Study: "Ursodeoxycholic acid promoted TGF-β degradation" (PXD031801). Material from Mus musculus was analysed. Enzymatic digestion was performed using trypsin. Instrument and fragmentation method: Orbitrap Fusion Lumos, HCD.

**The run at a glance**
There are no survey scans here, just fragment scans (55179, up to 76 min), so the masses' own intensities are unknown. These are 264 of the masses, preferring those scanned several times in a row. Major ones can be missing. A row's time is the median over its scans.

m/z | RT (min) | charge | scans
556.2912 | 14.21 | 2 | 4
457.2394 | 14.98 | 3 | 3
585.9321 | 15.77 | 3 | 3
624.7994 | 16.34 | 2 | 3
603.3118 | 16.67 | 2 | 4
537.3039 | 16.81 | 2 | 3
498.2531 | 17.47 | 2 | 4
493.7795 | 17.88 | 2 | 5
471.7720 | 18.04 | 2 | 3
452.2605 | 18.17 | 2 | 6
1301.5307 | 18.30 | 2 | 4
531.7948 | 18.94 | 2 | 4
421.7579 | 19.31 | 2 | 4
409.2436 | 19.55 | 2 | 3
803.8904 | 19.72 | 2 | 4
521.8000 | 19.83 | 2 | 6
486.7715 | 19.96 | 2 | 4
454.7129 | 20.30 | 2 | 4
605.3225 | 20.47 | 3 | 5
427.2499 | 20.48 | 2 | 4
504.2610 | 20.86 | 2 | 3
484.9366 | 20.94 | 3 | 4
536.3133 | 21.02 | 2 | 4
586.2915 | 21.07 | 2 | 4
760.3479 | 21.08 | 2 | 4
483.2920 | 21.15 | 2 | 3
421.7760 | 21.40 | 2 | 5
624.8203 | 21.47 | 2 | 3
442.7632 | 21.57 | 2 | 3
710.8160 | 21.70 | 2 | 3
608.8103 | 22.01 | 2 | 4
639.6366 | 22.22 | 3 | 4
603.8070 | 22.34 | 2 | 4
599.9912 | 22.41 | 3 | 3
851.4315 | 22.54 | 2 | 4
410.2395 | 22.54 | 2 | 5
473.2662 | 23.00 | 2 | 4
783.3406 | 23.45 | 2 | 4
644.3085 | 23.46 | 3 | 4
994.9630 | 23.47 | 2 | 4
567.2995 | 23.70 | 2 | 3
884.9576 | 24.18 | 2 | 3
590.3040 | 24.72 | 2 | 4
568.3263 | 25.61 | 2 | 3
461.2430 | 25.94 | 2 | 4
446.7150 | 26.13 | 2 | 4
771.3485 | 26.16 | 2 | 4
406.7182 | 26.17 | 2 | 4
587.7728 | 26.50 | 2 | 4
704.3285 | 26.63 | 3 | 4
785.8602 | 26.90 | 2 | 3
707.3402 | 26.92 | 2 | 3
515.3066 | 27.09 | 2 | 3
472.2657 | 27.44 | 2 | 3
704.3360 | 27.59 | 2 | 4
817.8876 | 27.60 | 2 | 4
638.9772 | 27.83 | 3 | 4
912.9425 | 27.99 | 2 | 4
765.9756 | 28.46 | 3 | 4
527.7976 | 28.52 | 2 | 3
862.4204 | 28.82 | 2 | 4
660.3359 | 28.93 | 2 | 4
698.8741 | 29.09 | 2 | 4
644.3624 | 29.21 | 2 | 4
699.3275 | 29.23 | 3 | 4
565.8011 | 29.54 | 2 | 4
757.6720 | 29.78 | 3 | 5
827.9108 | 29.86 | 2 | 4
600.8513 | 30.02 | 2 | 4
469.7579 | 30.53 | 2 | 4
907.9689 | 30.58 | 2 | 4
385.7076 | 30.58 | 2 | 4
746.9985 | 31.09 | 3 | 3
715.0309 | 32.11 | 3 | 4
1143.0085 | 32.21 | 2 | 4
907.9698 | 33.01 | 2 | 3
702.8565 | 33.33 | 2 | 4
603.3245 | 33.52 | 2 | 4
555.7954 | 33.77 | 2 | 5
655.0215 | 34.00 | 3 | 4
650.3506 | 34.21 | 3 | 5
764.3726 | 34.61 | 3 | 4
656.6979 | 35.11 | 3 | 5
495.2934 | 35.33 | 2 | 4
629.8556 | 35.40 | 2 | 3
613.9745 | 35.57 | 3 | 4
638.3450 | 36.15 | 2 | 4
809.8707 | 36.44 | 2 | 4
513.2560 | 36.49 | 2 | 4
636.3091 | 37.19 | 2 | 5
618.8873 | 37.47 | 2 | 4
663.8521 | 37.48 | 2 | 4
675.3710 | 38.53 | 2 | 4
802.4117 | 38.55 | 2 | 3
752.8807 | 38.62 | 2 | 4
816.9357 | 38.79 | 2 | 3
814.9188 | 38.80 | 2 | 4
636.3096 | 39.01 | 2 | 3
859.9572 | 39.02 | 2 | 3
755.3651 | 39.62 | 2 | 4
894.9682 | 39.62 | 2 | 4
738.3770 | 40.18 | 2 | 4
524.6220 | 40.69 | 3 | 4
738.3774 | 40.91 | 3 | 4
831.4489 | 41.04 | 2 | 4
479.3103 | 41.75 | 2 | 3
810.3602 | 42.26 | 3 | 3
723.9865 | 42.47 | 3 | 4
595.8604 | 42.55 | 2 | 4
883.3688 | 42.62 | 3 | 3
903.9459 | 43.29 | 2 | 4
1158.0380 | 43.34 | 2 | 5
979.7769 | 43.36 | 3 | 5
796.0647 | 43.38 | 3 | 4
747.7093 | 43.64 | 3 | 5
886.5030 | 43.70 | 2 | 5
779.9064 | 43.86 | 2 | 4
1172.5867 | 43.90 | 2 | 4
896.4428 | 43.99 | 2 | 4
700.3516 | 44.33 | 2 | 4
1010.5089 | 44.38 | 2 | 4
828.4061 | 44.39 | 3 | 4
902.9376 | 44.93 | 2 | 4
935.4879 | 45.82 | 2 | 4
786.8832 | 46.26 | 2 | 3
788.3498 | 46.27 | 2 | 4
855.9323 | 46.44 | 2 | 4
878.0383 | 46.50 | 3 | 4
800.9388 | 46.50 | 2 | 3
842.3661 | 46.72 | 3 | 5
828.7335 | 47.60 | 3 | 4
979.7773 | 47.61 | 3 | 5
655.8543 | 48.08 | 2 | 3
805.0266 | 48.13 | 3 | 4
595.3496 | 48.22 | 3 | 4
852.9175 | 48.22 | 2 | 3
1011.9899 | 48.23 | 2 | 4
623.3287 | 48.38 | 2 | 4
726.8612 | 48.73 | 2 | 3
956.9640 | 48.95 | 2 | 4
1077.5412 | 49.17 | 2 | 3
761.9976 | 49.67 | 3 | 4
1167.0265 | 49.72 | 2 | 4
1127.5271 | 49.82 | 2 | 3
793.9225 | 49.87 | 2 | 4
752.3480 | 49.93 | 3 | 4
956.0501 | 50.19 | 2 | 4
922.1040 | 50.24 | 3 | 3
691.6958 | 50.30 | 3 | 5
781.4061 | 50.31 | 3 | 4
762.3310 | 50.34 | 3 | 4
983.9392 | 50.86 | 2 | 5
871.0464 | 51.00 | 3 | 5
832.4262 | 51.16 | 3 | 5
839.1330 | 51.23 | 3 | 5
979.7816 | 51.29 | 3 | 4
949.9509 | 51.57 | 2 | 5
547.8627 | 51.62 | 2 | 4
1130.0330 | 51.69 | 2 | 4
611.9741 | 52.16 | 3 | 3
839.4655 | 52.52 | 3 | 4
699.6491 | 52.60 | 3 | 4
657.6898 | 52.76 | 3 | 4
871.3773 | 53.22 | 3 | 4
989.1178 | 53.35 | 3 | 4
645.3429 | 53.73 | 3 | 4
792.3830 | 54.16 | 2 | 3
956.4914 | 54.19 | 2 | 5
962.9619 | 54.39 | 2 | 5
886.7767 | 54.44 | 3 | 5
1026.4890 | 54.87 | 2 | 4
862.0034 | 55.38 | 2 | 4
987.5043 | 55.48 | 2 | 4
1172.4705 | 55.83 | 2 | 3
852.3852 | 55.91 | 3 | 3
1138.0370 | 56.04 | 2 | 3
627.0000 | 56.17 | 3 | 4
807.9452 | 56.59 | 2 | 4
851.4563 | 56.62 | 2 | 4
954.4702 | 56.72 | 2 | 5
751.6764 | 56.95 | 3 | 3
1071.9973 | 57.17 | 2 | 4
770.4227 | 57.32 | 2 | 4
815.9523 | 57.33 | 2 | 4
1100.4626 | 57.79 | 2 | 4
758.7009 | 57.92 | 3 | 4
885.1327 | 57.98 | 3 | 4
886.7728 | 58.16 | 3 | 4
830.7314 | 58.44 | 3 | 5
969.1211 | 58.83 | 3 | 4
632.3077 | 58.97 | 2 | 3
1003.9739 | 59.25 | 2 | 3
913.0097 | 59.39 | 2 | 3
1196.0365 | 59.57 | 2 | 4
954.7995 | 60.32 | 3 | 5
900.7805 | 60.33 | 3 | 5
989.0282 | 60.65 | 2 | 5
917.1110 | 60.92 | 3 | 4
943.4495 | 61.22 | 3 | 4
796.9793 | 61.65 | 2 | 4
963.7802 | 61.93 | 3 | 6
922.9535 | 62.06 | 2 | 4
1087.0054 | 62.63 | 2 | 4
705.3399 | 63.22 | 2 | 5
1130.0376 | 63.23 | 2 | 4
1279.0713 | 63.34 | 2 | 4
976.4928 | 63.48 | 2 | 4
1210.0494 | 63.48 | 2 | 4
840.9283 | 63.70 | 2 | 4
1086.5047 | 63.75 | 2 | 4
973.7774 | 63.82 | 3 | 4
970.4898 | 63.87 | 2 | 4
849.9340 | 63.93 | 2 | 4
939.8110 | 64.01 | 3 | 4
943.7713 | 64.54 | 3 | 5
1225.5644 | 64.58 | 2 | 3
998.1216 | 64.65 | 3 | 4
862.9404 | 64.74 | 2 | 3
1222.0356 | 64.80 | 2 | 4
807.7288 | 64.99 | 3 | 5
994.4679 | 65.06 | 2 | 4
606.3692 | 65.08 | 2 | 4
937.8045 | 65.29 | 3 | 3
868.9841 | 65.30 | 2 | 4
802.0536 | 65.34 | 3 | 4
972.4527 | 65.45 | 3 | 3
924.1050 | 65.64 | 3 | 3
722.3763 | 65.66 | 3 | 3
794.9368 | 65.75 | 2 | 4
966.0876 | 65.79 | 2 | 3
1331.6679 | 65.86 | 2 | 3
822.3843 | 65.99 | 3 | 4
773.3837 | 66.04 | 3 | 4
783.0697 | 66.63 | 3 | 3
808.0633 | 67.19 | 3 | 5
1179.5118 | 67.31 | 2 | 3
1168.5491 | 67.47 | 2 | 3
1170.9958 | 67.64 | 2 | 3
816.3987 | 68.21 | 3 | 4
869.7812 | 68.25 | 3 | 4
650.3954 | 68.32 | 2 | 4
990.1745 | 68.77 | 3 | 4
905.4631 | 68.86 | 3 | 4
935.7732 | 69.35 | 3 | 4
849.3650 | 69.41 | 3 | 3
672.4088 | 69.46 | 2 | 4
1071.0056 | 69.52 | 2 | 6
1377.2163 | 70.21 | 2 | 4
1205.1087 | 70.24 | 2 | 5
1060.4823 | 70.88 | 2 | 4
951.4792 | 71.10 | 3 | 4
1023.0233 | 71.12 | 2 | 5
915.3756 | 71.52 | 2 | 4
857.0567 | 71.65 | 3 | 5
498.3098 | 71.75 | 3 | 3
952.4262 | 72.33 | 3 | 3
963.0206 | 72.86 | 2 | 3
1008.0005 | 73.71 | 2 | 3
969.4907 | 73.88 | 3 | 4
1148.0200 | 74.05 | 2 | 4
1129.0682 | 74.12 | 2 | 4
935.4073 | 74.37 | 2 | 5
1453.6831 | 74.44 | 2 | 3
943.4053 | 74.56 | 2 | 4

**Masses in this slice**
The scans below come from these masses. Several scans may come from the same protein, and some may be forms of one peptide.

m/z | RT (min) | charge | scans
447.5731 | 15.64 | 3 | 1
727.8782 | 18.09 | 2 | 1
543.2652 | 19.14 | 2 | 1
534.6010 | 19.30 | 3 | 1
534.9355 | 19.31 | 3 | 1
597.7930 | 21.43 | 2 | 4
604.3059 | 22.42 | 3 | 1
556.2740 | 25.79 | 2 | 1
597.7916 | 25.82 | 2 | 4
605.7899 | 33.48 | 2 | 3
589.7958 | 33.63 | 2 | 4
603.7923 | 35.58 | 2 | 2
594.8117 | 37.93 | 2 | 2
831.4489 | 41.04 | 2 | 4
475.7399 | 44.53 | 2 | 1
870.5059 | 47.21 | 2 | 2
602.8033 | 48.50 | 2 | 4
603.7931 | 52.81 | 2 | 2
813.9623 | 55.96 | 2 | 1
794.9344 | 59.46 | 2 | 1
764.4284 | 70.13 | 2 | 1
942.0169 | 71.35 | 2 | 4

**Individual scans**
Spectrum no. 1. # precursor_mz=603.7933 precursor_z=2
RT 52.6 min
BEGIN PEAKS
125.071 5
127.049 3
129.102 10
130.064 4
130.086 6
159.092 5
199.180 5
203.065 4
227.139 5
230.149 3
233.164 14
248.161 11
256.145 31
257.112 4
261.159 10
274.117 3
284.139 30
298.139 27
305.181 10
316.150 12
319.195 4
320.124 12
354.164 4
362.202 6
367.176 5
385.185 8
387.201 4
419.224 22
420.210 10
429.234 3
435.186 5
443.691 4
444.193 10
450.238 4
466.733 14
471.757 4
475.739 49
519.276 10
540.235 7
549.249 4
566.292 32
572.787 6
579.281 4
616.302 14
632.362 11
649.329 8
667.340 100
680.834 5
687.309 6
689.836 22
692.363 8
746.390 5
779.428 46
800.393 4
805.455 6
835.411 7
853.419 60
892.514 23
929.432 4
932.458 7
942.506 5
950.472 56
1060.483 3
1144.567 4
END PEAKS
Labelled peaks: 248.161 y2+ +TK, 305.181 y3+ +G, 362.202 y4+ +G, 419.224 y5+ +G, 566.292 y6+ +F, 667.340 y7+ +T, 853.419 y8+ +W, 950.472 y9+ +P, 475.739 y9++, 257.112 b2+ +[Formyl]-EV, 354.164 b3+ +P, 129.102 y1-H2O+, 130.086 y1-NH3+, 230.149 y2-H2O+, 649.329 y7-H2O+, 835.411 y8-H2O+, 932.458 y9-H2O+, 466.733 y9-H2O++, 256.145 internal PW-CO, 284.139 internal PW, 367.176 internal PWT-H2O, 385.185 internal PWT, 159.092 imm W
Hits: {"[Formyl]-EVPWTFGGGTK": "high"}

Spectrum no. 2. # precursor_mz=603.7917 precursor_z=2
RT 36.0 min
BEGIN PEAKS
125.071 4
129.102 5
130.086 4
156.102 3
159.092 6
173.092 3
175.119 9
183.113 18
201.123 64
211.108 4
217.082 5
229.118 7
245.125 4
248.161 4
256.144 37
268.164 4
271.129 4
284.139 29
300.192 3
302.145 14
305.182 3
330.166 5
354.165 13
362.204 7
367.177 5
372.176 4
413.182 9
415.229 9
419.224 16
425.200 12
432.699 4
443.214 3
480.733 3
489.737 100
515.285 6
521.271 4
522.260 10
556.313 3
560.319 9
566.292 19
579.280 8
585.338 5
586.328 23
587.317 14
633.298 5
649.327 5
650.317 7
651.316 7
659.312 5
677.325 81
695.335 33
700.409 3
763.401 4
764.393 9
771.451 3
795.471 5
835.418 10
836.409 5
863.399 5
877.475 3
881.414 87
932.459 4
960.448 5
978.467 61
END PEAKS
Same precursor as scan 1, but 17 min earlier. A modification may sit on another residue here, which would move the fragments between the two sites. Recurring here: scan 1's y2+, y3+, y4+, y5+ and y6+.
Labelled peaks: 248.161 y2+ +TK, 305.182 y3+ +G, 362.204 y4+ +G, 419.224 y5+ +G, 566.292 y6+ +F, 695.335 y7+ +T[Formyl], 881.414 y8+ +W, 978.467 y9+ +P, 489.737 y9++, 229.118 b2+ +EV, 129.102 y1-H2O+, 130.086 y1-NH3+, 677.325 y7-H2O+, 863.399 y8-H2O+, 432.699 y8-NH3++, 960.448 y9-H2O+, 480.733 y9-H2O++, 211.108 b2-H2O+, 201.123 a2+, 256.144 internal PW-CO, 284.139 internal PW, 413.182 internal PWT[Formyl], 159.092 imm W
Hits: {"EVPWT[Formyl]FGGGTK": "high"}

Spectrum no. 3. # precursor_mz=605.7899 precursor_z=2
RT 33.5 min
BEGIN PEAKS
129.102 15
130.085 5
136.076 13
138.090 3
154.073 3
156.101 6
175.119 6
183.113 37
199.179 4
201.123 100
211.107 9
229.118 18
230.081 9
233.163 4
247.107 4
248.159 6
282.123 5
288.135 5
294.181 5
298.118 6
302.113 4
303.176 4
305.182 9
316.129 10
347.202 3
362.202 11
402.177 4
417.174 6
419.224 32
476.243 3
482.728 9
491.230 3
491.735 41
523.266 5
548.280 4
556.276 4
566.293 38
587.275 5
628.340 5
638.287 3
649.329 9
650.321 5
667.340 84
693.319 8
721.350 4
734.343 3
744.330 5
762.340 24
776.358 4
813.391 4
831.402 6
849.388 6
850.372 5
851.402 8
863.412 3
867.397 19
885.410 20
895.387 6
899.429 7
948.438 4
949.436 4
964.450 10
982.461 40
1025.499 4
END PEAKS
Compared with scan 1, this peptide measures about 3.99 Da heavier. The peaks in common include scan 1's y2+, y3+, y4+, y5+, y6+ and y7+.
Labelled peaks: 248.159 y2+ +TK, 305.182 y3+ +G, 362.202 y4+ +G, 419.224 y5+ +G, 566.293 y6+ +F, 667.340 y7+ +T, 885.410 y8+ +W[Dioxidation], 982.461 y9+ +P, 491.735 y9++, 229.118 b2+ +EV, 129.102 y1-H2O+, 130.085 y1-NH3+, 548.280 y6-H2O+, 649.329 y7-H2O+, 867.397 y8-H2O+, 964.450 y9-H2O+, 482.728 y9-H2O++, 211.107 b2-H2O+, 201.123 a2+, 288.135 internal PW[Dioxidation]-CO, 316.129 internal PW[Dioxidation], 417.174 internal PW[Dioxidation]T
Hits: {"EVPW[Dioxidation]TFGGGTK": "high"}

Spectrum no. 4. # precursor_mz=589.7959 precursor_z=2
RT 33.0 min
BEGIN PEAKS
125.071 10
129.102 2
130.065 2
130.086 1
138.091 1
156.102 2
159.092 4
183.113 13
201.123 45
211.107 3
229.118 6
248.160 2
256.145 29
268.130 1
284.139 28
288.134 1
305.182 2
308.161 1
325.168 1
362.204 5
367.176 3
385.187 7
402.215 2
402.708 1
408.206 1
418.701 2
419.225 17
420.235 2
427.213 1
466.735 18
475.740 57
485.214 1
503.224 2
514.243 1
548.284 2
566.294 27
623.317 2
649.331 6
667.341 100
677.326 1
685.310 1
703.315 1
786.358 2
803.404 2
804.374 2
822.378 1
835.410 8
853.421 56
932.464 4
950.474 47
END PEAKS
Relative to scan 2, the neutral mass is about 27.99 Da lighter. The peaks in common include that scan's b2+, y2+, y3+, y4+, y5+ and y6+. Shifted by that mass, divided by the ion's charge: scan 2's y7+ to 667.341, y8+ to 853.421, y9+ to 950.474, y9++ to 475.740.
Labelled peaks: 248.160 y2+ +TK, 305.182 y3+ +G, 362.204 y4+ +G, 419.225 y5+ +G, 566.294 y6+ +F, 667.341 y7+ +T, 853.421 y8+ +W, 427.213 y8++, 950.474 y9+ +P, 475.740 y9++, 229.118 b2+ +EV, 129.102 y1-H2O+, 130.086 y1-NH3+, 548.284 y6-H2O+, 649.331 y7-H2O+, 325.168 y7-H2O++, 835.410 y8-H2O+, 418.701 y8-NH3++, 932.464 y9-H2O+, 466.735 y9-H2O++, 211.107 b2-H2O+, 308.161 b3-H2O+, 201.123 a2+, 256.145 internal PW-CO, 284.139 internal PW, 288.134 internal WT, 367.176 internal PWT-H2O, 385.187 internal PWT, 159.092 imm W
Hits: {"EVPWTFGGGTK": "very high"}

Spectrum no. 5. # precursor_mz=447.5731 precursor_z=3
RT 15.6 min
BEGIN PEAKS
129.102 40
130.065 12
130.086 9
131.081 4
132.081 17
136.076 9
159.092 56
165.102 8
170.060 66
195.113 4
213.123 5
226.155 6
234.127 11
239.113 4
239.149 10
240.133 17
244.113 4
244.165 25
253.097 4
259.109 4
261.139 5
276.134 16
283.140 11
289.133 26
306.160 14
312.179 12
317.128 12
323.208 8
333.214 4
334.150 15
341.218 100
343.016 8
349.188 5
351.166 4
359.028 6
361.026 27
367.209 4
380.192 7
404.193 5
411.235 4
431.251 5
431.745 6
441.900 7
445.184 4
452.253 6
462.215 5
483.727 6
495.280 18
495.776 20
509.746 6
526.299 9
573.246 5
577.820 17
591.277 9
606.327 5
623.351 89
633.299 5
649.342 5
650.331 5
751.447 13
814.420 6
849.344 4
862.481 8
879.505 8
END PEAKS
Labelled peaks: 244.165 y2+ +PK, 341.218 y3+ +P, 526.299 y5+ +GQ, 623.351 y6+ +P, 312.179 y6++, 751.447 y7+ +K, 879.505 y8+ +Q, 577.820 y10++ +FQ, 462.215 b3+ +WFQ, 129.102 y1-H2O+, 130.086 y1-NH3+, 226.155 y2-H2O+, 323.208 y3-H2O+, 452.253 y4-NH3+, 606.327 y6-NH3+, 862.481 y8-NH3+, 431.745 y8-NH3++, 495.776 y9-NH3++, 445.184 b3-NH3+, 573.246 b4-NH3+, 306.160 a2+, 441.900 prec-NH3+++, 195.113 internal PP, 276.134 internal FQ, 283.140 internal PGQ, 380.192 internal PGQP, 404.193 internal FQQ, 411.235 internal QKPG, 159.092 imm W
Hits: {"WFQQKPGQPPK": "very high"}

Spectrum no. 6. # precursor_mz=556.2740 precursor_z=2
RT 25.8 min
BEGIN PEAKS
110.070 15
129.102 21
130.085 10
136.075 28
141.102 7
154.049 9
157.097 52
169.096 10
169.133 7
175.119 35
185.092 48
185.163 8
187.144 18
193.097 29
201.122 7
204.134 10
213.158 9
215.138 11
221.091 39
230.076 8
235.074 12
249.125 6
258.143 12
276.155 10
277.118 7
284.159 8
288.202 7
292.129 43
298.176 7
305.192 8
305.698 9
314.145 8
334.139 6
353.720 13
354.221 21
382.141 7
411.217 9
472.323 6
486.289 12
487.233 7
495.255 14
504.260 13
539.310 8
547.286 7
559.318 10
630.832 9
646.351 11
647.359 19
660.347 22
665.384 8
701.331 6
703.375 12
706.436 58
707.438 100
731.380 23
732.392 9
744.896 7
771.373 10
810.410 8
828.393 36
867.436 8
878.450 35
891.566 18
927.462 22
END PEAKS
Labelled peaks: 204.134 y2+ +GK, 495.255 y4+ +YQ, 771.373 y6+ +FE, 828.393 y7+ +G, 927.462 y8+ +V, 185.092 b2+ +[Delta:H(2)C(2)]-SA, 284.159 b3+ +V, 129.102 y1-H2O+, 130.085 y1-NH3+, 157.097 a2+, 334.139 internal GFE, 136.075 imm Y
Hits: {"[Delta:H(2)C(2)]-SAVGFEYQGK": "moderate"}

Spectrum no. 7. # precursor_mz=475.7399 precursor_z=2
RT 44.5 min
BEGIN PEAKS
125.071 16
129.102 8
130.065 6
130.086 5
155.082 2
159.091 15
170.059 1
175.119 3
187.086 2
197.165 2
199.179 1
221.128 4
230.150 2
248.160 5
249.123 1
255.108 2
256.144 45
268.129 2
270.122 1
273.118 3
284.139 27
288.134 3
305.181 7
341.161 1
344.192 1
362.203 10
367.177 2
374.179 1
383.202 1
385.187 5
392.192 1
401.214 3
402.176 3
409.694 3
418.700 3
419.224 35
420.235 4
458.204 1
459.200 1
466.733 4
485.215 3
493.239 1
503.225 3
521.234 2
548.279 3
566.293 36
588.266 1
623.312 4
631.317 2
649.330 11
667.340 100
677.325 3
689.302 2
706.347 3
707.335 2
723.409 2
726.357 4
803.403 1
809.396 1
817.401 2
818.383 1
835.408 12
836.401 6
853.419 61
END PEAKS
Against scan 4, the neutral mass is about 228.11 Da lighter. Recurring here: that scan's y2+, y3+, y4+, y5+, y6+, y7+ and y8+.
Labelled peaks: 248.160 y2+ +TK, 305.181 y3+ +G, 362.203 y4+ +G, 419.224 y5+ +G, 566.293 y6+ +F, 667.340 y7+ +T, 853.419 y8+ +W, 284.139 b2+ +PW, 385.187 b3+ +T, 129.102 y1-H2O+, 130.086 y1-NH3+, 230.150 y2-H2O+, 344.192 y4-H2O+, 401.214 y5-H2O+, 548.279 y6-H2O+, 649.330 y7-H2O+, 835.408 y8-H2O+, 418.700 y8-NH3++, 367.177 b3-H2O+, 256.144 a2+, 466.733 prec-H2O++, 221.128 internal TF-CO, 249.123 internal TF, 270.122 internal WT-H2O, 273.118 internal GGGT, 288.134 internal WT, 159.091 imm W
Hits: {"PWTFGGGTK": "very high"}

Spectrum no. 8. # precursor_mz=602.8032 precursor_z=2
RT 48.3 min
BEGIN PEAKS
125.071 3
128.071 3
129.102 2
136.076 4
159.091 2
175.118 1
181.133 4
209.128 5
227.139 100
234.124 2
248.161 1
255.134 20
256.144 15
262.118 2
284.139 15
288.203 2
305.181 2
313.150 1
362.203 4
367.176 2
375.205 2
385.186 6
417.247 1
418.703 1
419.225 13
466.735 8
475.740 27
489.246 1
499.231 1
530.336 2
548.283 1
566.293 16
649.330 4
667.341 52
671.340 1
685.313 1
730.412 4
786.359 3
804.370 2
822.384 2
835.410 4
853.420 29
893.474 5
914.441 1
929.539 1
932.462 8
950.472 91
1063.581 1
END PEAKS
Relative to scan 4, the neutral mass is about 26.01 Da heavier. Recurring here: scan 4's y3+, y4+, y5+, y6+, y7+, y8+, y9+ and y9++. Moved by the same mass: scan 4's b2+ to 255.134.
Labelled peaks: 248.161 y2+ +TK, 305.181 y3+ +G, 362.203 y4+ +G, 419.225 y5+ +G, 566.293 y6+ +F, 667.341 y7+ +T, 853.420 y8+ +W, 950.472 y9+ +P, 475.740 y9++, 255.134 b2+ +[Delta:H(2)C(2)]-EV, 129.102 y1-H2O+, 548.283 y6-H2O+, 649.330 y7-H2O+, 835.410 y8-H2O+, 418.703 y8-NH3++, 932.462 y9-H2O+, 466.735 y9-H2O++, 128.071 a1+, 227.139 a2+, 256.144 internal PW-CO, 262.118 internal FGG, 284.139 internal PW, 367.176 internal PWT-H2O, 385.186 internal PWT, 159.091 imm W
Hits: {"[Delta:H(2)C(2)]-EVPWTFGGGTK": "high"}

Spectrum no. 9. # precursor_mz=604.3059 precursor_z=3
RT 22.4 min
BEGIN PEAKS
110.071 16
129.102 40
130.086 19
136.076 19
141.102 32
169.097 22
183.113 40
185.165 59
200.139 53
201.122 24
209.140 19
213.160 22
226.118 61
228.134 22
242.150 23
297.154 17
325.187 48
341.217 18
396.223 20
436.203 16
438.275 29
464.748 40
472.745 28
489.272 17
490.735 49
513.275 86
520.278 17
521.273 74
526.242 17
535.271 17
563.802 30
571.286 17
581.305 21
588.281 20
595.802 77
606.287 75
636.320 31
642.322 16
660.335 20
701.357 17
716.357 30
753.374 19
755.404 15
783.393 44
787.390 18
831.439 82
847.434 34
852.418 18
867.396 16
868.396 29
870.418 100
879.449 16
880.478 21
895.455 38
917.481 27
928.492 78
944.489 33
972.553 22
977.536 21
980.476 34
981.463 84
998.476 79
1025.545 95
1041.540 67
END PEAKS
Labelled peaks: 606.287 y5+, 636.320 y11++, 226.118 b2+ +QP, 753.374 b14++, 588.281 y5-H2O+, 701.357 y6-H2O+, 535.271 y9-H2O++, 783.393 y14-H2O++
Hits: {"QPSPQPSPRDLQSSER via the M+2 peak": "very low"}

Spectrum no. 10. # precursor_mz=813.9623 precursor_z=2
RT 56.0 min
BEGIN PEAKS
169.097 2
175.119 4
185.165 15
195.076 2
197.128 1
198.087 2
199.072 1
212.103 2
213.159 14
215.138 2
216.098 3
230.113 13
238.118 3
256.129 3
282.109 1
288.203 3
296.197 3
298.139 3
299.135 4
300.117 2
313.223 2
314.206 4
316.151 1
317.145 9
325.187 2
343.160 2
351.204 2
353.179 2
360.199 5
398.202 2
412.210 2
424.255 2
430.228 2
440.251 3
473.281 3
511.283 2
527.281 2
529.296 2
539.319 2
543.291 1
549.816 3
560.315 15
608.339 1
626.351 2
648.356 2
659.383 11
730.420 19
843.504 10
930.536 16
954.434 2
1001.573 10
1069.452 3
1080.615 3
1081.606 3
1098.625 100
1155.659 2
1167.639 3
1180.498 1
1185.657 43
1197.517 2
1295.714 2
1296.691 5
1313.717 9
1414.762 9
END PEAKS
Labelled peaks: 175.119 y1+ +R, 360.199 y3+ +GQ, 473.281 y4+ +L, 560.315 y5+ +S, 659.383 y6+ +V, 730.420 y7+ +A, 843.504 y8+ +L, 930.536 y9+ +S, 1001.573 y10+ +A, 1098.625 y11+ +P, 549.816 y11++, 1185.657 y12+ +S, 1313.717 y13+ +Q, 1414.762 y14+ +T, 213.159 b2+ +VL, 314.206 b3+ +T, 529.296 b5+ +QS, 626.351 b6+ +P, 543.291 y5-NH3+, 1080.615 y11-H2O+, 1081.606 y11-NH3+, 1167.639 y12-H2O+, 1295.714 y13-H2O+, 1296.691 y13-NH3+, 648.356 y13-H2O++, 296.197 b3-H2O+, 424.255 b4-H2O+, 511.283 b5-H2O+, 608.339 b6-H2O+, 185.165 a2+, 169.097 internal PA, 197.128 internal LT-H2O, 198.087 internal QS-H2O, 212.103 internal TQ-H2O, 215.138 internal LT, 216.098 internal QS, 230.113 internal TQ, 238.118 internal SPA-H2O, 256.129 internal SPA, 299.135 internal TQS-H2O, 317.145 internal TQS, 343.160 internal SPAS, 430.228 internal LTQS, 440.251 internal PASLA, 539.319 internal PASLAV
Hits: {"VLTQSPASLAVSLGQR": "very high"}

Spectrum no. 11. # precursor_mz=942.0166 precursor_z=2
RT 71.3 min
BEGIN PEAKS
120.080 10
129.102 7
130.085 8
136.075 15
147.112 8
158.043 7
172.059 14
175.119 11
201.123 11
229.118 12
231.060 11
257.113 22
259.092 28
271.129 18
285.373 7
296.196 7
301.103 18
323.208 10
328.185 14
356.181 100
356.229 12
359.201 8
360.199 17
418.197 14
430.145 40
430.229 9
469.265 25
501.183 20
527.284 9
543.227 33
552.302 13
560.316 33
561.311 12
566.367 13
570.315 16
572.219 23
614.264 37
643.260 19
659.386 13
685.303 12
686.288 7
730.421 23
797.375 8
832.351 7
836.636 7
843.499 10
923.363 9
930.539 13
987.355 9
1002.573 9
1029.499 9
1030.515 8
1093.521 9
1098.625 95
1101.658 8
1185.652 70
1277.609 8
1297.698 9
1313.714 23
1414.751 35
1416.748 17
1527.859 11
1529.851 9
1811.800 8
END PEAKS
Against scan 10, this peptide measures about 256.11 Da heavier. Recurring here: that scan's y6+, y7+, y8+, y9+, y11+, y12+, y13+ and y14+. Shifted by that mass: that scan's b2+ to 469.265 (b4+ here), b3+ to 570.315 (b5+ here).
Labelled peaks: 175.119 y1+ +R, 360.199 y3+ +GQ, 560.316 y5+ +SL, 659.386 y6+ +V, 730.421 y7+ +A, 843.499 y8+ +L, 930.539 y9+ +S, 1098.625 y11+ +PA, 1185.652 y12+ +S, 1313.714 y13+ +Q, 1414.751 y14+ +T, 1527.859 y15+ +L, 257.113 b2+ +[Formyl]-DI, 356.181 b3+ +V, 469.265 b4+ +L, 570.315 b5+ +T, 552.302 b5-H2O+, 229.118 a2+, 328.185 a3+, 201.123 internal SL, 430.229 internal LTQS
Hits: {"[Formyl]-DIVLTQSPASLAVSLGQR": "high"}

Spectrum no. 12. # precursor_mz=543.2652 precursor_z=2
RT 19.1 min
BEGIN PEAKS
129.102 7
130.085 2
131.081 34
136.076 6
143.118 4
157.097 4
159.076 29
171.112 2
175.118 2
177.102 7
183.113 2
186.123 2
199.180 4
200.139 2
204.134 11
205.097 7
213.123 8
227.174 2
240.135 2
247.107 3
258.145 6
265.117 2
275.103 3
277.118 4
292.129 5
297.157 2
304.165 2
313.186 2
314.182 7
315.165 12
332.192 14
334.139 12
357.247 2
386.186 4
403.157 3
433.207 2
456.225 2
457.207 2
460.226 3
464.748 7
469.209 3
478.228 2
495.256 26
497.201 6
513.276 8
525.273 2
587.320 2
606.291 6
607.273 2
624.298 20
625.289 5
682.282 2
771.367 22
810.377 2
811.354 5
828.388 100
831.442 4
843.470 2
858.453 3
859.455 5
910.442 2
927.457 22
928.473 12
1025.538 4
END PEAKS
Labelled peaks: 204.134 y2+ +GK, 332.192 y3+ +Q, 495.256 y4+ +Y, 624.298 y5+ +E, 771.367 y6+ +F, 386.186 y6++, 828.388 y7+ +G, 927.457 y8+ +V, 159.076 b2+ +SA, 258.145 b3+ +V, 315.165 b4+ +G, 129.102 y1-H2O+, 130.085 y1-NH3+, 186.123 y2-H2O+, 314.182 y3-H2O+, 478.228 y4-NH3+, 606.291 y5-H2O+, 607.273 y5-NH3+, 810.377 y7-H2O+, 811.354 y7-NH3+, 240.135 b3-H2O+, 297.157 b4-H2O+, 131.081 a2+, 143.118 internal AV-CO, 157.097 internal VG, 171.112 internal AV, 177.102 internal GF-CO, 205.097 internal GF, 277.118 internal FE, 292.129 internal YQ, 304.165 internal VGF, 334.139 internal GFE, 433.207 internal VGFE, 497.201 internal GFEY, 136.076 imm Y
Hits: {"SAVGFEYQGK": "very high"}

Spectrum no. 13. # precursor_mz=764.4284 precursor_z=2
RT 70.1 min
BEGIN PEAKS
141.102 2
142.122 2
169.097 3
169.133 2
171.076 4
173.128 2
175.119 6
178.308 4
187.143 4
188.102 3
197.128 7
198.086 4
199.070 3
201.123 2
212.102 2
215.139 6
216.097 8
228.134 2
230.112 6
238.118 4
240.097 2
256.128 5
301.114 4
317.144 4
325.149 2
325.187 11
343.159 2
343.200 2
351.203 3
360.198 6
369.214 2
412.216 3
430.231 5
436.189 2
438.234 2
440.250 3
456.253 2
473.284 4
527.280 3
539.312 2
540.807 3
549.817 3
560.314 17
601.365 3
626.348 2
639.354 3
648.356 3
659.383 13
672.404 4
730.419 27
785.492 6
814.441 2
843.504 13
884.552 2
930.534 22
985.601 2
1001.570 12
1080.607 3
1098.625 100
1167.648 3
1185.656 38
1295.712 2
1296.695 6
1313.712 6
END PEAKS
Compared with scan 10, this peptide measures about 99.07 Da lighter. Shared peaks include scan 10's y7+, y8+, y9+, y10+, y11+, y11++, y12+ and y13+. Shifted by that mass: scan 10's b3+ to 215.139 (b2+ here), b5+ to 430.231 (b4+ here), b6+ to 527.280 (b5+ here).
Labelled peaks: 175.119 y1+ +R, 360.198 y3+ +GQ, 473.284 y4+ +L, 560.314 y5+ +S, 659.383 y6+ +V, 730.419 y7+ +A, 843.504 y8+ +L, 930.534 y9+ +S, 1001.570 y10+ +A, 1098.625 y11+ +P, 549.817 y11++, 1185.656 y12+ +S, 1313.712 y13+ +Q, 215.139 b2+ +LT, 343.200 b3+ +Q, 430.231 b4+ +S, 527.280 b5+ +P, 456.253 y4-NH3+, 1080.607 y11-H2O+, 540.807 y11-H2O++, 1167.648 y12-H2O+, 1295.712 y13-H2O+, 1296.695 y13-NH3+, 648.356 y13-H2O++, 197.128 b2-H2O+, 325.187 b3-H2O+, 412.216 b4-H2O+, 187.143 a2+, 141.102 internal PA-CO, 169.097 internal PA, 173.128 internal SL-CO, 188.102 internal QS-CO, 198.086 internal QS-H2O, 201.123 internal SL, 212.102 internal TQ-H2O, 216.097 internal QS, 230.112 internal TQ, 238.118 internal SPA-H2O, 256.128 internal SPA, 317.144 internal TQS, 343.159 internal SPAS, 369.214 internal PASL, 440.250 internal PASLA
Hits: {"LTQSPASLAVSLGQR": "very high"}

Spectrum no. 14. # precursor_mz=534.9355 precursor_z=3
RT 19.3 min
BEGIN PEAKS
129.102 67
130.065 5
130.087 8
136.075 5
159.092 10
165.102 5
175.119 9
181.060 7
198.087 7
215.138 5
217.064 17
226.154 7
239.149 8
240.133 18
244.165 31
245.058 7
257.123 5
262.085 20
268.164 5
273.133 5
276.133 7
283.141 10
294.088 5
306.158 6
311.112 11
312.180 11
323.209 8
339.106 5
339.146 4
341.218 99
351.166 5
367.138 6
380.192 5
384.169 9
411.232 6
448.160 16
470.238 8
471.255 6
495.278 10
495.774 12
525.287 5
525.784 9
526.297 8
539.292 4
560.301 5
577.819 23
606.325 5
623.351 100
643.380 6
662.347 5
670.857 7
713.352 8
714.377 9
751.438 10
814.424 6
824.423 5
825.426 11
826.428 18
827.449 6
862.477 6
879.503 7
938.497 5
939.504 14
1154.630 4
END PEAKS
Labelled peaks: 244.165 y2+ +PK, 341.218 y3+ +P, 526.297 y5+ +GQ, 623.351 y6+ +P, 312.180 y6++, 751.438 y7+ +K, 879.503 y8+ +Q, 1154.630 y10+ +FQ, 577.819 y10++, 670.857 y11++ +W, 262.085 b2+ +M[Oxidation]N, 448.160 b3+ +W, 129.102 y1-H2O+, 130.087 y1-NH3+, 226.154 y2-H2O+, 323.209 y3-H2O+, 606.325 y6-NH3+, 862.477 y8-NH3+, 495.774 y9-NH3++, 662.347 y11-NH3++, 198.087 b2-CH4SO+, 245.058 b2-NH3+, 384.169 b3-CH4SO+, 257.123 internal QQ, 276.133 internal FQ, 283.141 internal PGQ, 380.192 internal PGQP, 411.232 internal QKPG, 159.092 imm W
Hits: {"M[Oxidation]NWFQQKPGQPPK via the M+1 peak": "very high"}

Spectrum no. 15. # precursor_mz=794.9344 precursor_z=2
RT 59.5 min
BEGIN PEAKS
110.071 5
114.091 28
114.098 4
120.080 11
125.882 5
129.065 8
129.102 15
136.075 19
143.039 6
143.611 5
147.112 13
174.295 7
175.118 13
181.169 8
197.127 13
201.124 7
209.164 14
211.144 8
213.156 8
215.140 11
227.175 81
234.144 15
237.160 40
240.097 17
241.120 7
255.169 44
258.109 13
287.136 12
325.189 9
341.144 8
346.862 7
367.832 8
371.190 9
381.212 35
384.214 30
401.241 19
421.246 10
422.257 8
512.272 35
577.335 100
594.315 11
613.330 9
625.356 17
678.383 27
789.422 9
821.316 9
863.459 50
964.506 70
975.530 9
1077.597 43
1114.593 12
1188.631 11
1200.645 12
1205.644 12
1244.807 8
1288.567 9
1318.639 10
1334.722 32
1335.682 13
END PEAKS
Labelled peaks: 147.112 y1+ +K, 234.144 y2+ +S, 381.212 y3+ +F, 577.335 y5+ +PV, 678.383 y6+ +T, 863.459 y8+ +GQ, 964.506 y9+ +T, 1077.597 y10+ +L, 1205.644 y11+ +Q, 255.169 b2+ +[Acetyl]-VL, 384.214 b3+ +E, 512.272 b4+ +Q, 625.356 b5+ +L, 129.102 y1-H2O+, 789.422 y7-NH3+, 1188.631 y11-NH3+, 594.315 y11-H2O++, 237.160 b2-H2O+, 114.091 a1+, 227.175 a2+, 197.127 internal PV, 215.140 internal LT, 240.097 internal EQ-H2O, 258.109 internal EQ, 287.136 internal TGQ, 371.190 internal LEQ, 120.080 imm F
Hits: {"[Acetyl]-VLEQLTGQTPVFSK": "high"}

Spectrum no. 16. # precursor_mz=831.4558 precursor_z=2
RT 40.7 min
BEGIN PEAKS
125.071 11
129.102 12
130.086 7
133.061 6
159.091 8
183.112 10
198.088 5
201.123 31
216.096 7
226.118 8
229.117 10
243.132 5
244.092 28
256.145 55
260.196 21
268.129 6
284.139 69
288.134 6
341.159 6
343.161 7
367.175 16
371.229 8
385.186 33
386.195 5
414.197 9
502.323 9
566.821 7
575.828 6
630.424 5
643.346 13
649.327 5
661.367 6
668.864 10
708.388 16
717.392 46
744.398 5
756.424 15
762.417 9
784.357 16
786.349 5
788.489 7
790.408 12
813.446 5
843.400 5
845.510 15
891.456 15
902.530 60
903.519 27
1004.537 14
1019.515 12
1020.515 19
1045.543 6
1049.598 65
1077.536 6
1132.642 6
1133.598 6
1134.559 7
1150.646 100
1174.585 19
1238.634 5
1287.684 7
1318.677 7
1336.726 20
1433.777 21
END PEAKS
Relative to scan 4, this peptide measures about 483.32 Da heavier. The peaks in common include scan 4's b2+. Shifted by that mass: scan 4's y3+ to 788.489 (y7+ here), y4+ to 845.510 (y8+ here), y5+ to 902.530 (y9+ here), y6+ to 1049.598 (y10+ here), y7+ to 1150.646 (y11+ here).
Labelled peaks: 260.196 y2+ +IK, 502.323 y4+ +LE, 630.424 y5+ +K, 788.489 y7+ +GT, 845.510 y8+ +G, 902.530 y9+ +G, 1049.598 y10+ +F, 1150.646 y11+ +T, 575.828 y11++, 1336.726 y12+ +W, 668.864 y12++, 1433.777 y13+ +P, 717.392 y13++, 229.117 b2+ +EV, 129.102 y1-H2O+, 130.086 y1-NH3+, 371.229 y3-H2O+, 1132.642 y11-H2O+, 566.821 y11-H2O++, 708.388 y13-H2O++, 201.123 a2+, 198.088 internal GGT-H2O, 216.096 internal GGT, 243.132 internal LE, 256.145 internal PW-CO, 284.139 internal PW, 288.134 internal WT, 367.175 internal PWT-H2O, 385.186 internal PWT, 159.091 imm W
Hits: {"EVPWTFGGGTKLEIK": "high"}

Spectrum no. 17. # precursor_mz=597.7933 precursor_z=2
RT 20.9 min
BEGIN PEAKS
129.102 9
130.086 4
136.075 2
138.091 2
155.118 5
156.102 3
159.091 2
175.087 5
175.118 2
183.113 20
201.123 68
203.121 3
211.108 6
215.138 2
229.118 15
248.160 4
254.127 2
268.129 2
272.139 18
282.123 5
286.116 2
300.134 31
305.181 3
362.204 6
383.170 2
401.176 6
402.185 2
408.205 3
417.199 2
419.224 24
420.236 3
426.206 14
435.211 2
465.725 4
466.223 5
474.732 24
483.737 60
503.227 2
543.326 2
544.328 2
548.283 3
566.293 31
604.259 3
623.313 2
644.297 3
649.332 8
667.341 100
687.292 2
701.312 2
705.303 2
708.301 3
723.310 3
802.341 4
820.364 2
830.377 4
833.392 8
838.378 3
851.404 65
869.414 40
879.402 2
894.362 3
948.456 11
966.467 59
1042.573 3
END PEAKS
Relative to scan 4, this peptide measures about 15.99 Da heavier. Recurring here: that scan's b2+, y2+, y3+, y4+, y5+, y6+ and y7+. Moved by the same mass, divided by the ion's charge: scan 4's y8+ to 869.414, y8++ to 435.211, y9+ to 966.467, y9++ to 483.737.
Labelled peaks: 248.160 y2+ +TK, 305.181 y3+ +G, 362.204 y4+ +G, 419.224 y5+ +G, 566.293 y6+ +F, 667.341 y7+ +T, 869.414 y8+ +W[Oxidation], 435.211 y8++, 966.467 y9+ +P, 483.737 y9++, 229.118 b2+ +EV, 129.102 y1-H2O+, 130.086 y1-NH3+, 548.283 y6-H2O+, 649.332 y7-H2O+, 851.404 y8-H2O+, 426.206 y8-H2O++, 948.456 y9-H2O+, 474.732 y9-H2O++, 211.108 b2-H2O+, 201.123 a2+, 272.139 internal PW[Oxidation]-CO, 300.134 internal PW[Oxidation], 159.091 imm W
Hits: {"EVPW[Oxidation]TFGGGTK": "moderate"}

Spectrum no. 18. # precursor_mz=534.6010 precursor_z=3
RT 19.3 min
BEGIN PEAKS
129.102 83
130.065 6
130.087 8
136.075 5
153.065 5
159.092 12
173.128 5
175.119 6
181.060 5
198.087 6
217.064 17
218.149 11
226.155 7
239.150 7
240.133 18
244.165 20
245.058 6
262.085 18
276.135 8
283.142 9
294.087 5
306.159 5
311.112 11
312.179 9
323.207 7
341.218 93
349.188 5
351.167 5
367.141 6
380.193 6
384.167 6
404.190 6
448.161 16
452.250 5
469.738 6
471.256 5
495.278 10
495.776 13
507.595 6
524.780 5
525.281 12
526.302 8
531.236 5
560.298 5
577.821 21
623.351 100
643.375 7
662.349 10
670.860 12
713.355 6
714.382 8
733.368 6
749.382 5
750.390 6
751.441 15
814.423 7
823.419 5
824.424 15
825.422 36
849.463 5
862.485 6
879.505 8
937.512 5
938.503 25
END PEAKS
Against scan 5, this peptide measures about 261.08 Da heavier. The peaks in common include scan 5's y2+, y3+, y5+, y6+, y6++, y7+, y8+ and y10++.
Labelled peaks: 244.165 y2+ +PK, 341.218 y3+ +P, 526.302 y5+ +GQ, 623.351 y6+ +P, 312.179 y6++, 751.441 y7+ +K, 879.505 y8+ +Q, 577.821 y10++ +FQ, 670.860 y11++ +W, 262.085 b2+ +M[Oxidation]N, 448.161 b3+ +W, 129.102 y1-H2O+, 130.087 y1-NH3+, 226.155 y2-H2O+, 323.207 y3-H2O+, 452.250 y4-NH3+, 862.485 y8-NH3+, 495.776 y9-NH3++, 662.349 y11-NH3++, 198.087 b2-CH4SO+, 245.058 b2-NH3+, 384.167 b3-CH4SO+, 531.236 b4-CH4SO+, 276.135 internal FQ, 283.142 internal PGQ, 380.193 internal PGQP, 404.190 internal FQQ, 159.092 imm W
Hits: {"M[Oxidation]NWFQQKPGQPPK": "very high"}

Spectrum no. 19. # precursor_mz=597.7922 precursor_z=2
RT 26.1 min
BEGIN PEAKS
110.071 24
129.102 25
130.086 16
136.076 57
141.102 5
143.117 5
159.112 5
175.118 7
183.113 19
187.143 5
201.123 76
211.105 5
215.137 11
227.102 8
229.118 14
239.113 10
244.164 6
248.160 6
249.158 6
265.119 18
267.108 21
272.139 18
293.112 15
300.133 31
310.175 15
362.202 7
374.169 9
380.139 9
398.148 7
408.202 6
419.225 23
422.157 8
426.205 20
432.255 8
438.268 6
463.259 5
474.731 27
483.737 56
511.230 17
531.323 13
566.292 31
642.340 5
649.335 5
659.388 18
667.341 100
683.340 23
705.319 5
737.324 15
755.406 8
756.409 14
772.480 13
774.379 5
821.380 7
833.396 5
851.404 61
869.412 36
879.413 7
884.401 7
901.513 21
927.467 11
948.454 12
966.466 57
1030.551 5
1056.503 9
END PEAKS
Against scan 4, the neutral mass is about 15.99 Da heavier. Shared peaks include that scan's b2+, y2+, y4+, y5+, y6+ and y7+. Shifted by that mass, divided by the ion's charge: that scan's y8+ to 869.412, y9+ to 966.466, y9++ to 483.737.
Labelled peaks: 248.160 y2+ +TK, 362.202 y4+ +GG, 419.225 y5+ +G, 566.292 y6+ +F, 667.341 y7+ +T, 869.412 y8+ +W[Oxidation], 966.466 y9+ +P, 483.737 y9++, 229.118 b2+ +EV, 129.102 y1-H2O+, 130.086 y1-NH3+, 649.335 y7-H2O+, 851.404 y8-H2O+, 426.205 y8-H2O++, 948.454 y9-H2O+, 474.731 y9-H2O++, 211.105 b2-H2O+, 201.123 a2+, 272.139 internal PW[Oxidation]-CO, 300.133 internal PW[Oxidation]
Hits: {"EVPW[Oxidation]TFGGGTK": "moderate"}

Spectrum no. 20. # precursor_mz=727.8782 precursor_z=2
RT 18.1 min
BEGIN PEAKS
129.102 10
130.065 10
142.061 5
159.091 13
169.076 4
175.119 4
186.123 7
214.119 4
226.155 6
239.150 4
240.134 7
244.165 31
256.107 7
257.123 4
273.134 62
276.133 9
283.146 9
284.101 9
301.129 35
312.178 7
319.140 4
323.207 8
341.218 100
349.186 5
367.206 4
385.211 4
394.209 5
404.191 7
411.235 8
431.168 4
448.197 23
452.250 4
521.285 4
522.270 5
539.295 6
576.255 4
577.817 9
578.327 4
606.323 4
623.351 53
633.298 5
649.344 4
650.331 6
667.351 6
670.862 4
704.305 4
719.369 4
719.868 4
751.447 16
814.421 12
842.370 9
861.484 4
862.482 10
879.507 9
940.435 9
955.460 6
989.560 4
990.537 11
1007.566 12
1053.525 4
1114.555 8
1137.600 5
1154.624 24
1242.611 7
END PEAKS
Compared with scan 5, the neutral mass is about 114.04 Da heavier. Recurring here: that scan's y2+, y3+, y6+, y6++, y7+, y8+ and y10++. Shifted by that mass: that scan's b3+ to 576.255 (b4+ here).
Labelled peaks: 244.165 y2+ +PK, 341.218 y3+ +P, 623.351 y6+ +PGQ, 312.178 y6++, 751.447 y7+ +K, 879.507 y8+ +Q, 1007.566 y9+ +Q, 1154.624 y10+ +F, 577.817 y10++, 670.862 y11++ +W, 301.129 b2+ +NW, 448.197 b3+ +F, 576.255 b4+ +Q, 704.305 b5+ +Q, 1114.555 b9+, 129.102 y1-H2O+, 226.155 y2-H2O+, 323.207 y3-H2O+, 452.250 y4-NH3+, 606.323 y6-NH3+, 862.482 y8-NH3+, 990.537 y9-NH3+, 1137.600 y10-NH3+, 284.101 b2-NH3+, 431.168 b3-NH3+, 273.134 a2+, 719.369 prec-NH3++, 257.123 internal QQ, 276.133 internal FQ, 404.191 internal FQQ, 411.235 internal QKPG, 159.091 imm W, 719.868 prec-NH3++ M+1
Hits: {"NWFQQKPGQPPK": "very high"}

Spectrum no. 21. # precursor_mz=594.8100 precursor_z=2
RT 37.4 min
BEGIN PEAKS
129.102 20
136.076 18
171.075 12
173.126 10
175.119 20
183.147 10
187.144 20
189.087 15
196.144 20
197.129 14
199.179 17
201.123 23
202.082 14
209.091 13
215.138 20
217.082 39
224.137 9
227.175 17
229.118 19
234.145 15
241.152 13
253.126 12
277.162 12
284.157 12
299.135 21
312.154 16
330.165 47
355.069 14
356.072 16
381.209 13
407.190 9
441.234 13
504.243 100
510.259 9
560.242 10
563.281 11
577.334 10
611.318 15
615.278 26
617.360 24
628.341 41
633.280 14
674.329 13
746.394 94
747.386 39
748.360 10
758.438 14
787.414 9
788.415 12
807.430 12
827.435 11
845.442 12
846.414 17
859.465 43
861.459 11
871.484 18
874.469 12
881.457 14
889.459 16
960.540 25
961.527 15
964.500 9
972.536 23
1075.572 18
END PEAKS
Labelled peaks: 407.190 y3+ +YN[Ammonia-loss]K, 504.243 y4+ +P, 633.280 y5+ +E, 859.465 y7+ +LL, 972.536 y8+ +L, 217.082 b2+ +TD, 330.165 b3+ +L, 129.102 y1-H2O+, 615.278 y5-H2O+, 312.154 b3-H2O+, 189.087 a2+, 136.076 imm Y
Hits: {"TDLLLEPYN[Ammonia-loss]K": "moderate"}

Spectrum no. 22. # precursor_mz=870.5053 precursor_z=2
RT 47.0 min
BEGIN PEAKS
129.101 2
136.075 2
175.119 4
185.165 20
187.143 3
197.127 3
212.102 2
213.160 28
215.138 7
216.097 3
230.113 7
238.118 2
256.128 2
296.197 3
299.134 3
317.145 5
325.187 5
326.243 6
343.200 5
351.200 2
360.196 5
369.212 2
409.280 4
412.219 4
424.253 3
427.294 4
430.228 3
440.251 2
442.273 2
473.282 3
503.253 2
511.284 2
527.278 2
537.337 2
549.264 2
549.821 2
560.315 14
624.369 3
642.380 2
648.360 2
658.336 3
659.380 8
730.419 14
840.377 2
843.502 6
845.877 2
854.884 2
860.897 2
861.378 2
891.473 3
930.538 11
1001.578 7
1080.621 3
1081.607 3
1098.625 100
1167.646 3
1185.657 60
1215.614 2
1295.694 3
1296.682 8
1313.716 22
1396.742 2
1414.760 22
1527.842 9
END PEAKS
Compared with scan 10, the neutral mass is about 113.09 Da heavier. The peaks in common include scan 10's y8+, y9+, y10+, y11+, y11++, y12+, y13+ and y14+. Shifted by that mass: that scan's b2+ to 326.243 (b3+ here), b3+ to 427.294 (b4+ here), b5+ to 642.380 (b6+ here).
Labelled peaks: 175.119 y1+ +R, 360.196 y3+ +GQ, 473.282 y4+ +L, 560.315 y5+ +S, 659.380 y6+ +V, 730.419 y7+ +A, 843.502 y8+ +L, 930.538 y9+ +S, 1001.578 y10+ +A, 1098.625 y11+ +P, 549.821 y11++, 1185.657 y12+ +S, 1313.716 y13+ +Q, 1414.760 y14+ +T, 1527.842 y15+ +L, 213.160 b2+ +IV, 326.243 b3+ +L, 427.294 b4+ +T, 642.380 b6+ +QS, 1080.621 y11-H2O+, 1167.646 y12-H2O+, 1295.694 y13-H2O+, 1296.682 y13-NH3+, 648.360 y13-H2O++, 1396.742 y14-H2O+, 409.280 b4-H2O+, 537.337 b5-H2O+, 624.369 b6-H2O+, 185.165 a2+, 187.143 internal LT-CO, 197.127 internal LT-H2O, 212.102 internal TQ-H2O, 215.138 internal LT, 216.097 internal QS, 230.113 internal TQ, 238.118 internal SPA-H2O, 256.128 internal SPA, 299.134 internal TQS-H2O, 317.145 internal TQS, 325.187 internal LTQ-H2O, 343.200 internal LTQ, 369.212 internal PASL, 430.228 internal LTQS, 440.251 internal PASLA
Hits: {"IVLTQSPASLAVSLGQR": "very high"}

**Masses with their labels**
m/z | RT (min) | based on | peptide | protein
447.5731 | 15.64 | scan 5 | WFQQKPGQPPK | Ig kappa chain V-III region PC 2880/PC 1229 (P01654)
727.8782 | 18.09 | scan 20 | NWFQQKPGQPPK | Ig kappa chain V-III region PC 2880/PC 1229 (P01654)
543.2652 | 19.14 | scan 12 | SAVGFEYQGK | -
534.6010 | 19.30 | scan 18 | M[Oxidation]NWFQQKPGQPPK | Ig kappa chain V-III region PC 2880/PC 1229 (P01654)
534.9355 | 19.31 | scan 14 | M[Oxidation]NWFQQKPGQPPK via the M+1 peak | Ig kappa chain V-III region PC 2880/PC 1229 (P01654)
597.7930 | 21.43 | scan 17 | EVPW[Oxidation]TFGGGTK (uncertain) | Ig kappa chain V-III region PC 2880/PC 1229 (P01654), if the peptide is right
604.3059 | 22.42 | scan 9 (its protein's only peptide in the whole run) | QPSPQPSPRDLQSSER via the M+2 peak (only a guess) | Srrm2, if the peptide is right (rests on one peptide)
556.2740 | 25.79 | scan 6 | [Delta:H(2)C(2)]-SAVGFEYQGK (uncertain) | -
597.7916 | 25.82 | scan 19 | EVPW[Oxidation]TFGGGTK (uncertain) | Ig kappa chain V-III region PC 2880/PC 1229 (P01654), if the peptide is right
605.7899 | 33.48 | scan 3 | EVPW[Dioxidation]TFGGGTK | Ig kappa chain V-III region PC 2880/PC 1229 (P01654)
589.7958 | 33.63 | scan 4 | EVPWTFGGGTK | Ig kappa chain V-III region PC 2880/PC 1229 (P01654)
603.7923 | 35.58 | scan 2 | EVPWT[Formyl]FGGGTK | Ig kappa chain V-III region PC 2880/PC 1229 (P01654)
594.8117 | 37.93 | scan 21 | TDLLLEPYN[Ammonia-loss]K (uncertain) | -
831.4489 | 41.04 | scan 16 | EVPWTFGGGTKLEIK | Ig kappa chain V-III region PC 2880/PC 1229 (P01654)
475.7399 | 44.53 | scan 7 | PWTFGGGTK | Ig kappa chain V-III region PC 2880/PC 1229 (P01654) (or a close relative)
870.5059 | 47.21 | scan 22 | IVLTQSPASLAVSLGQR | Ig kappa chain V-III region PC 2880/PC 1229 (P01654)
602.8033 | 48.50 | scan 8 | [Delta:H(2)C(2)]-EVPWTFGGGTK | Ig kappa chain V-III region PC 2880/PC 1229 (P01654)
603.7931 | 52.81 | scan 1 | [Formyl]-EVPWTFGGGTK | Ig kappa chain V-III region PC 2880/PC 1229 (P01654)
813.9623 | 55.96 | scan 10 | VLTQSPASLAVSLGQR | Ig kappa chain V-III region PC 2880/PC 1229 (P01654)
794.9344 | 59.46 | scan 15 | [Acetyl]-VLEQLTGQTPVFSK | Rpl11
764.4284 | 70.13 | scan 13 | LTQSPASLAVSLGQR | Ig kappa chain V-III region PC 2880/PC 1229 (P01654)
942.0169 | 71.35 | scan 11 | [Formyl]-DIVLTQSPASLAVSLGQR | Ig kappa chain V-III region PC 2880/PC 1229 (P01654)

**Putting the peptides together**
- Scans 1, 2, 3, 4, 5, 7, 8, 10, 11, 13, 14, 16, 18, 20 and 22: 10 peptides of Ig kappa chain V-III region PC 2880/PC 1229 (P01654). These scans cover residues 1-18, 37-49 and 97-111 of its 111 residues. 1 of the peptides could also come from a close relative. Scans 17 and 19 may belong here too.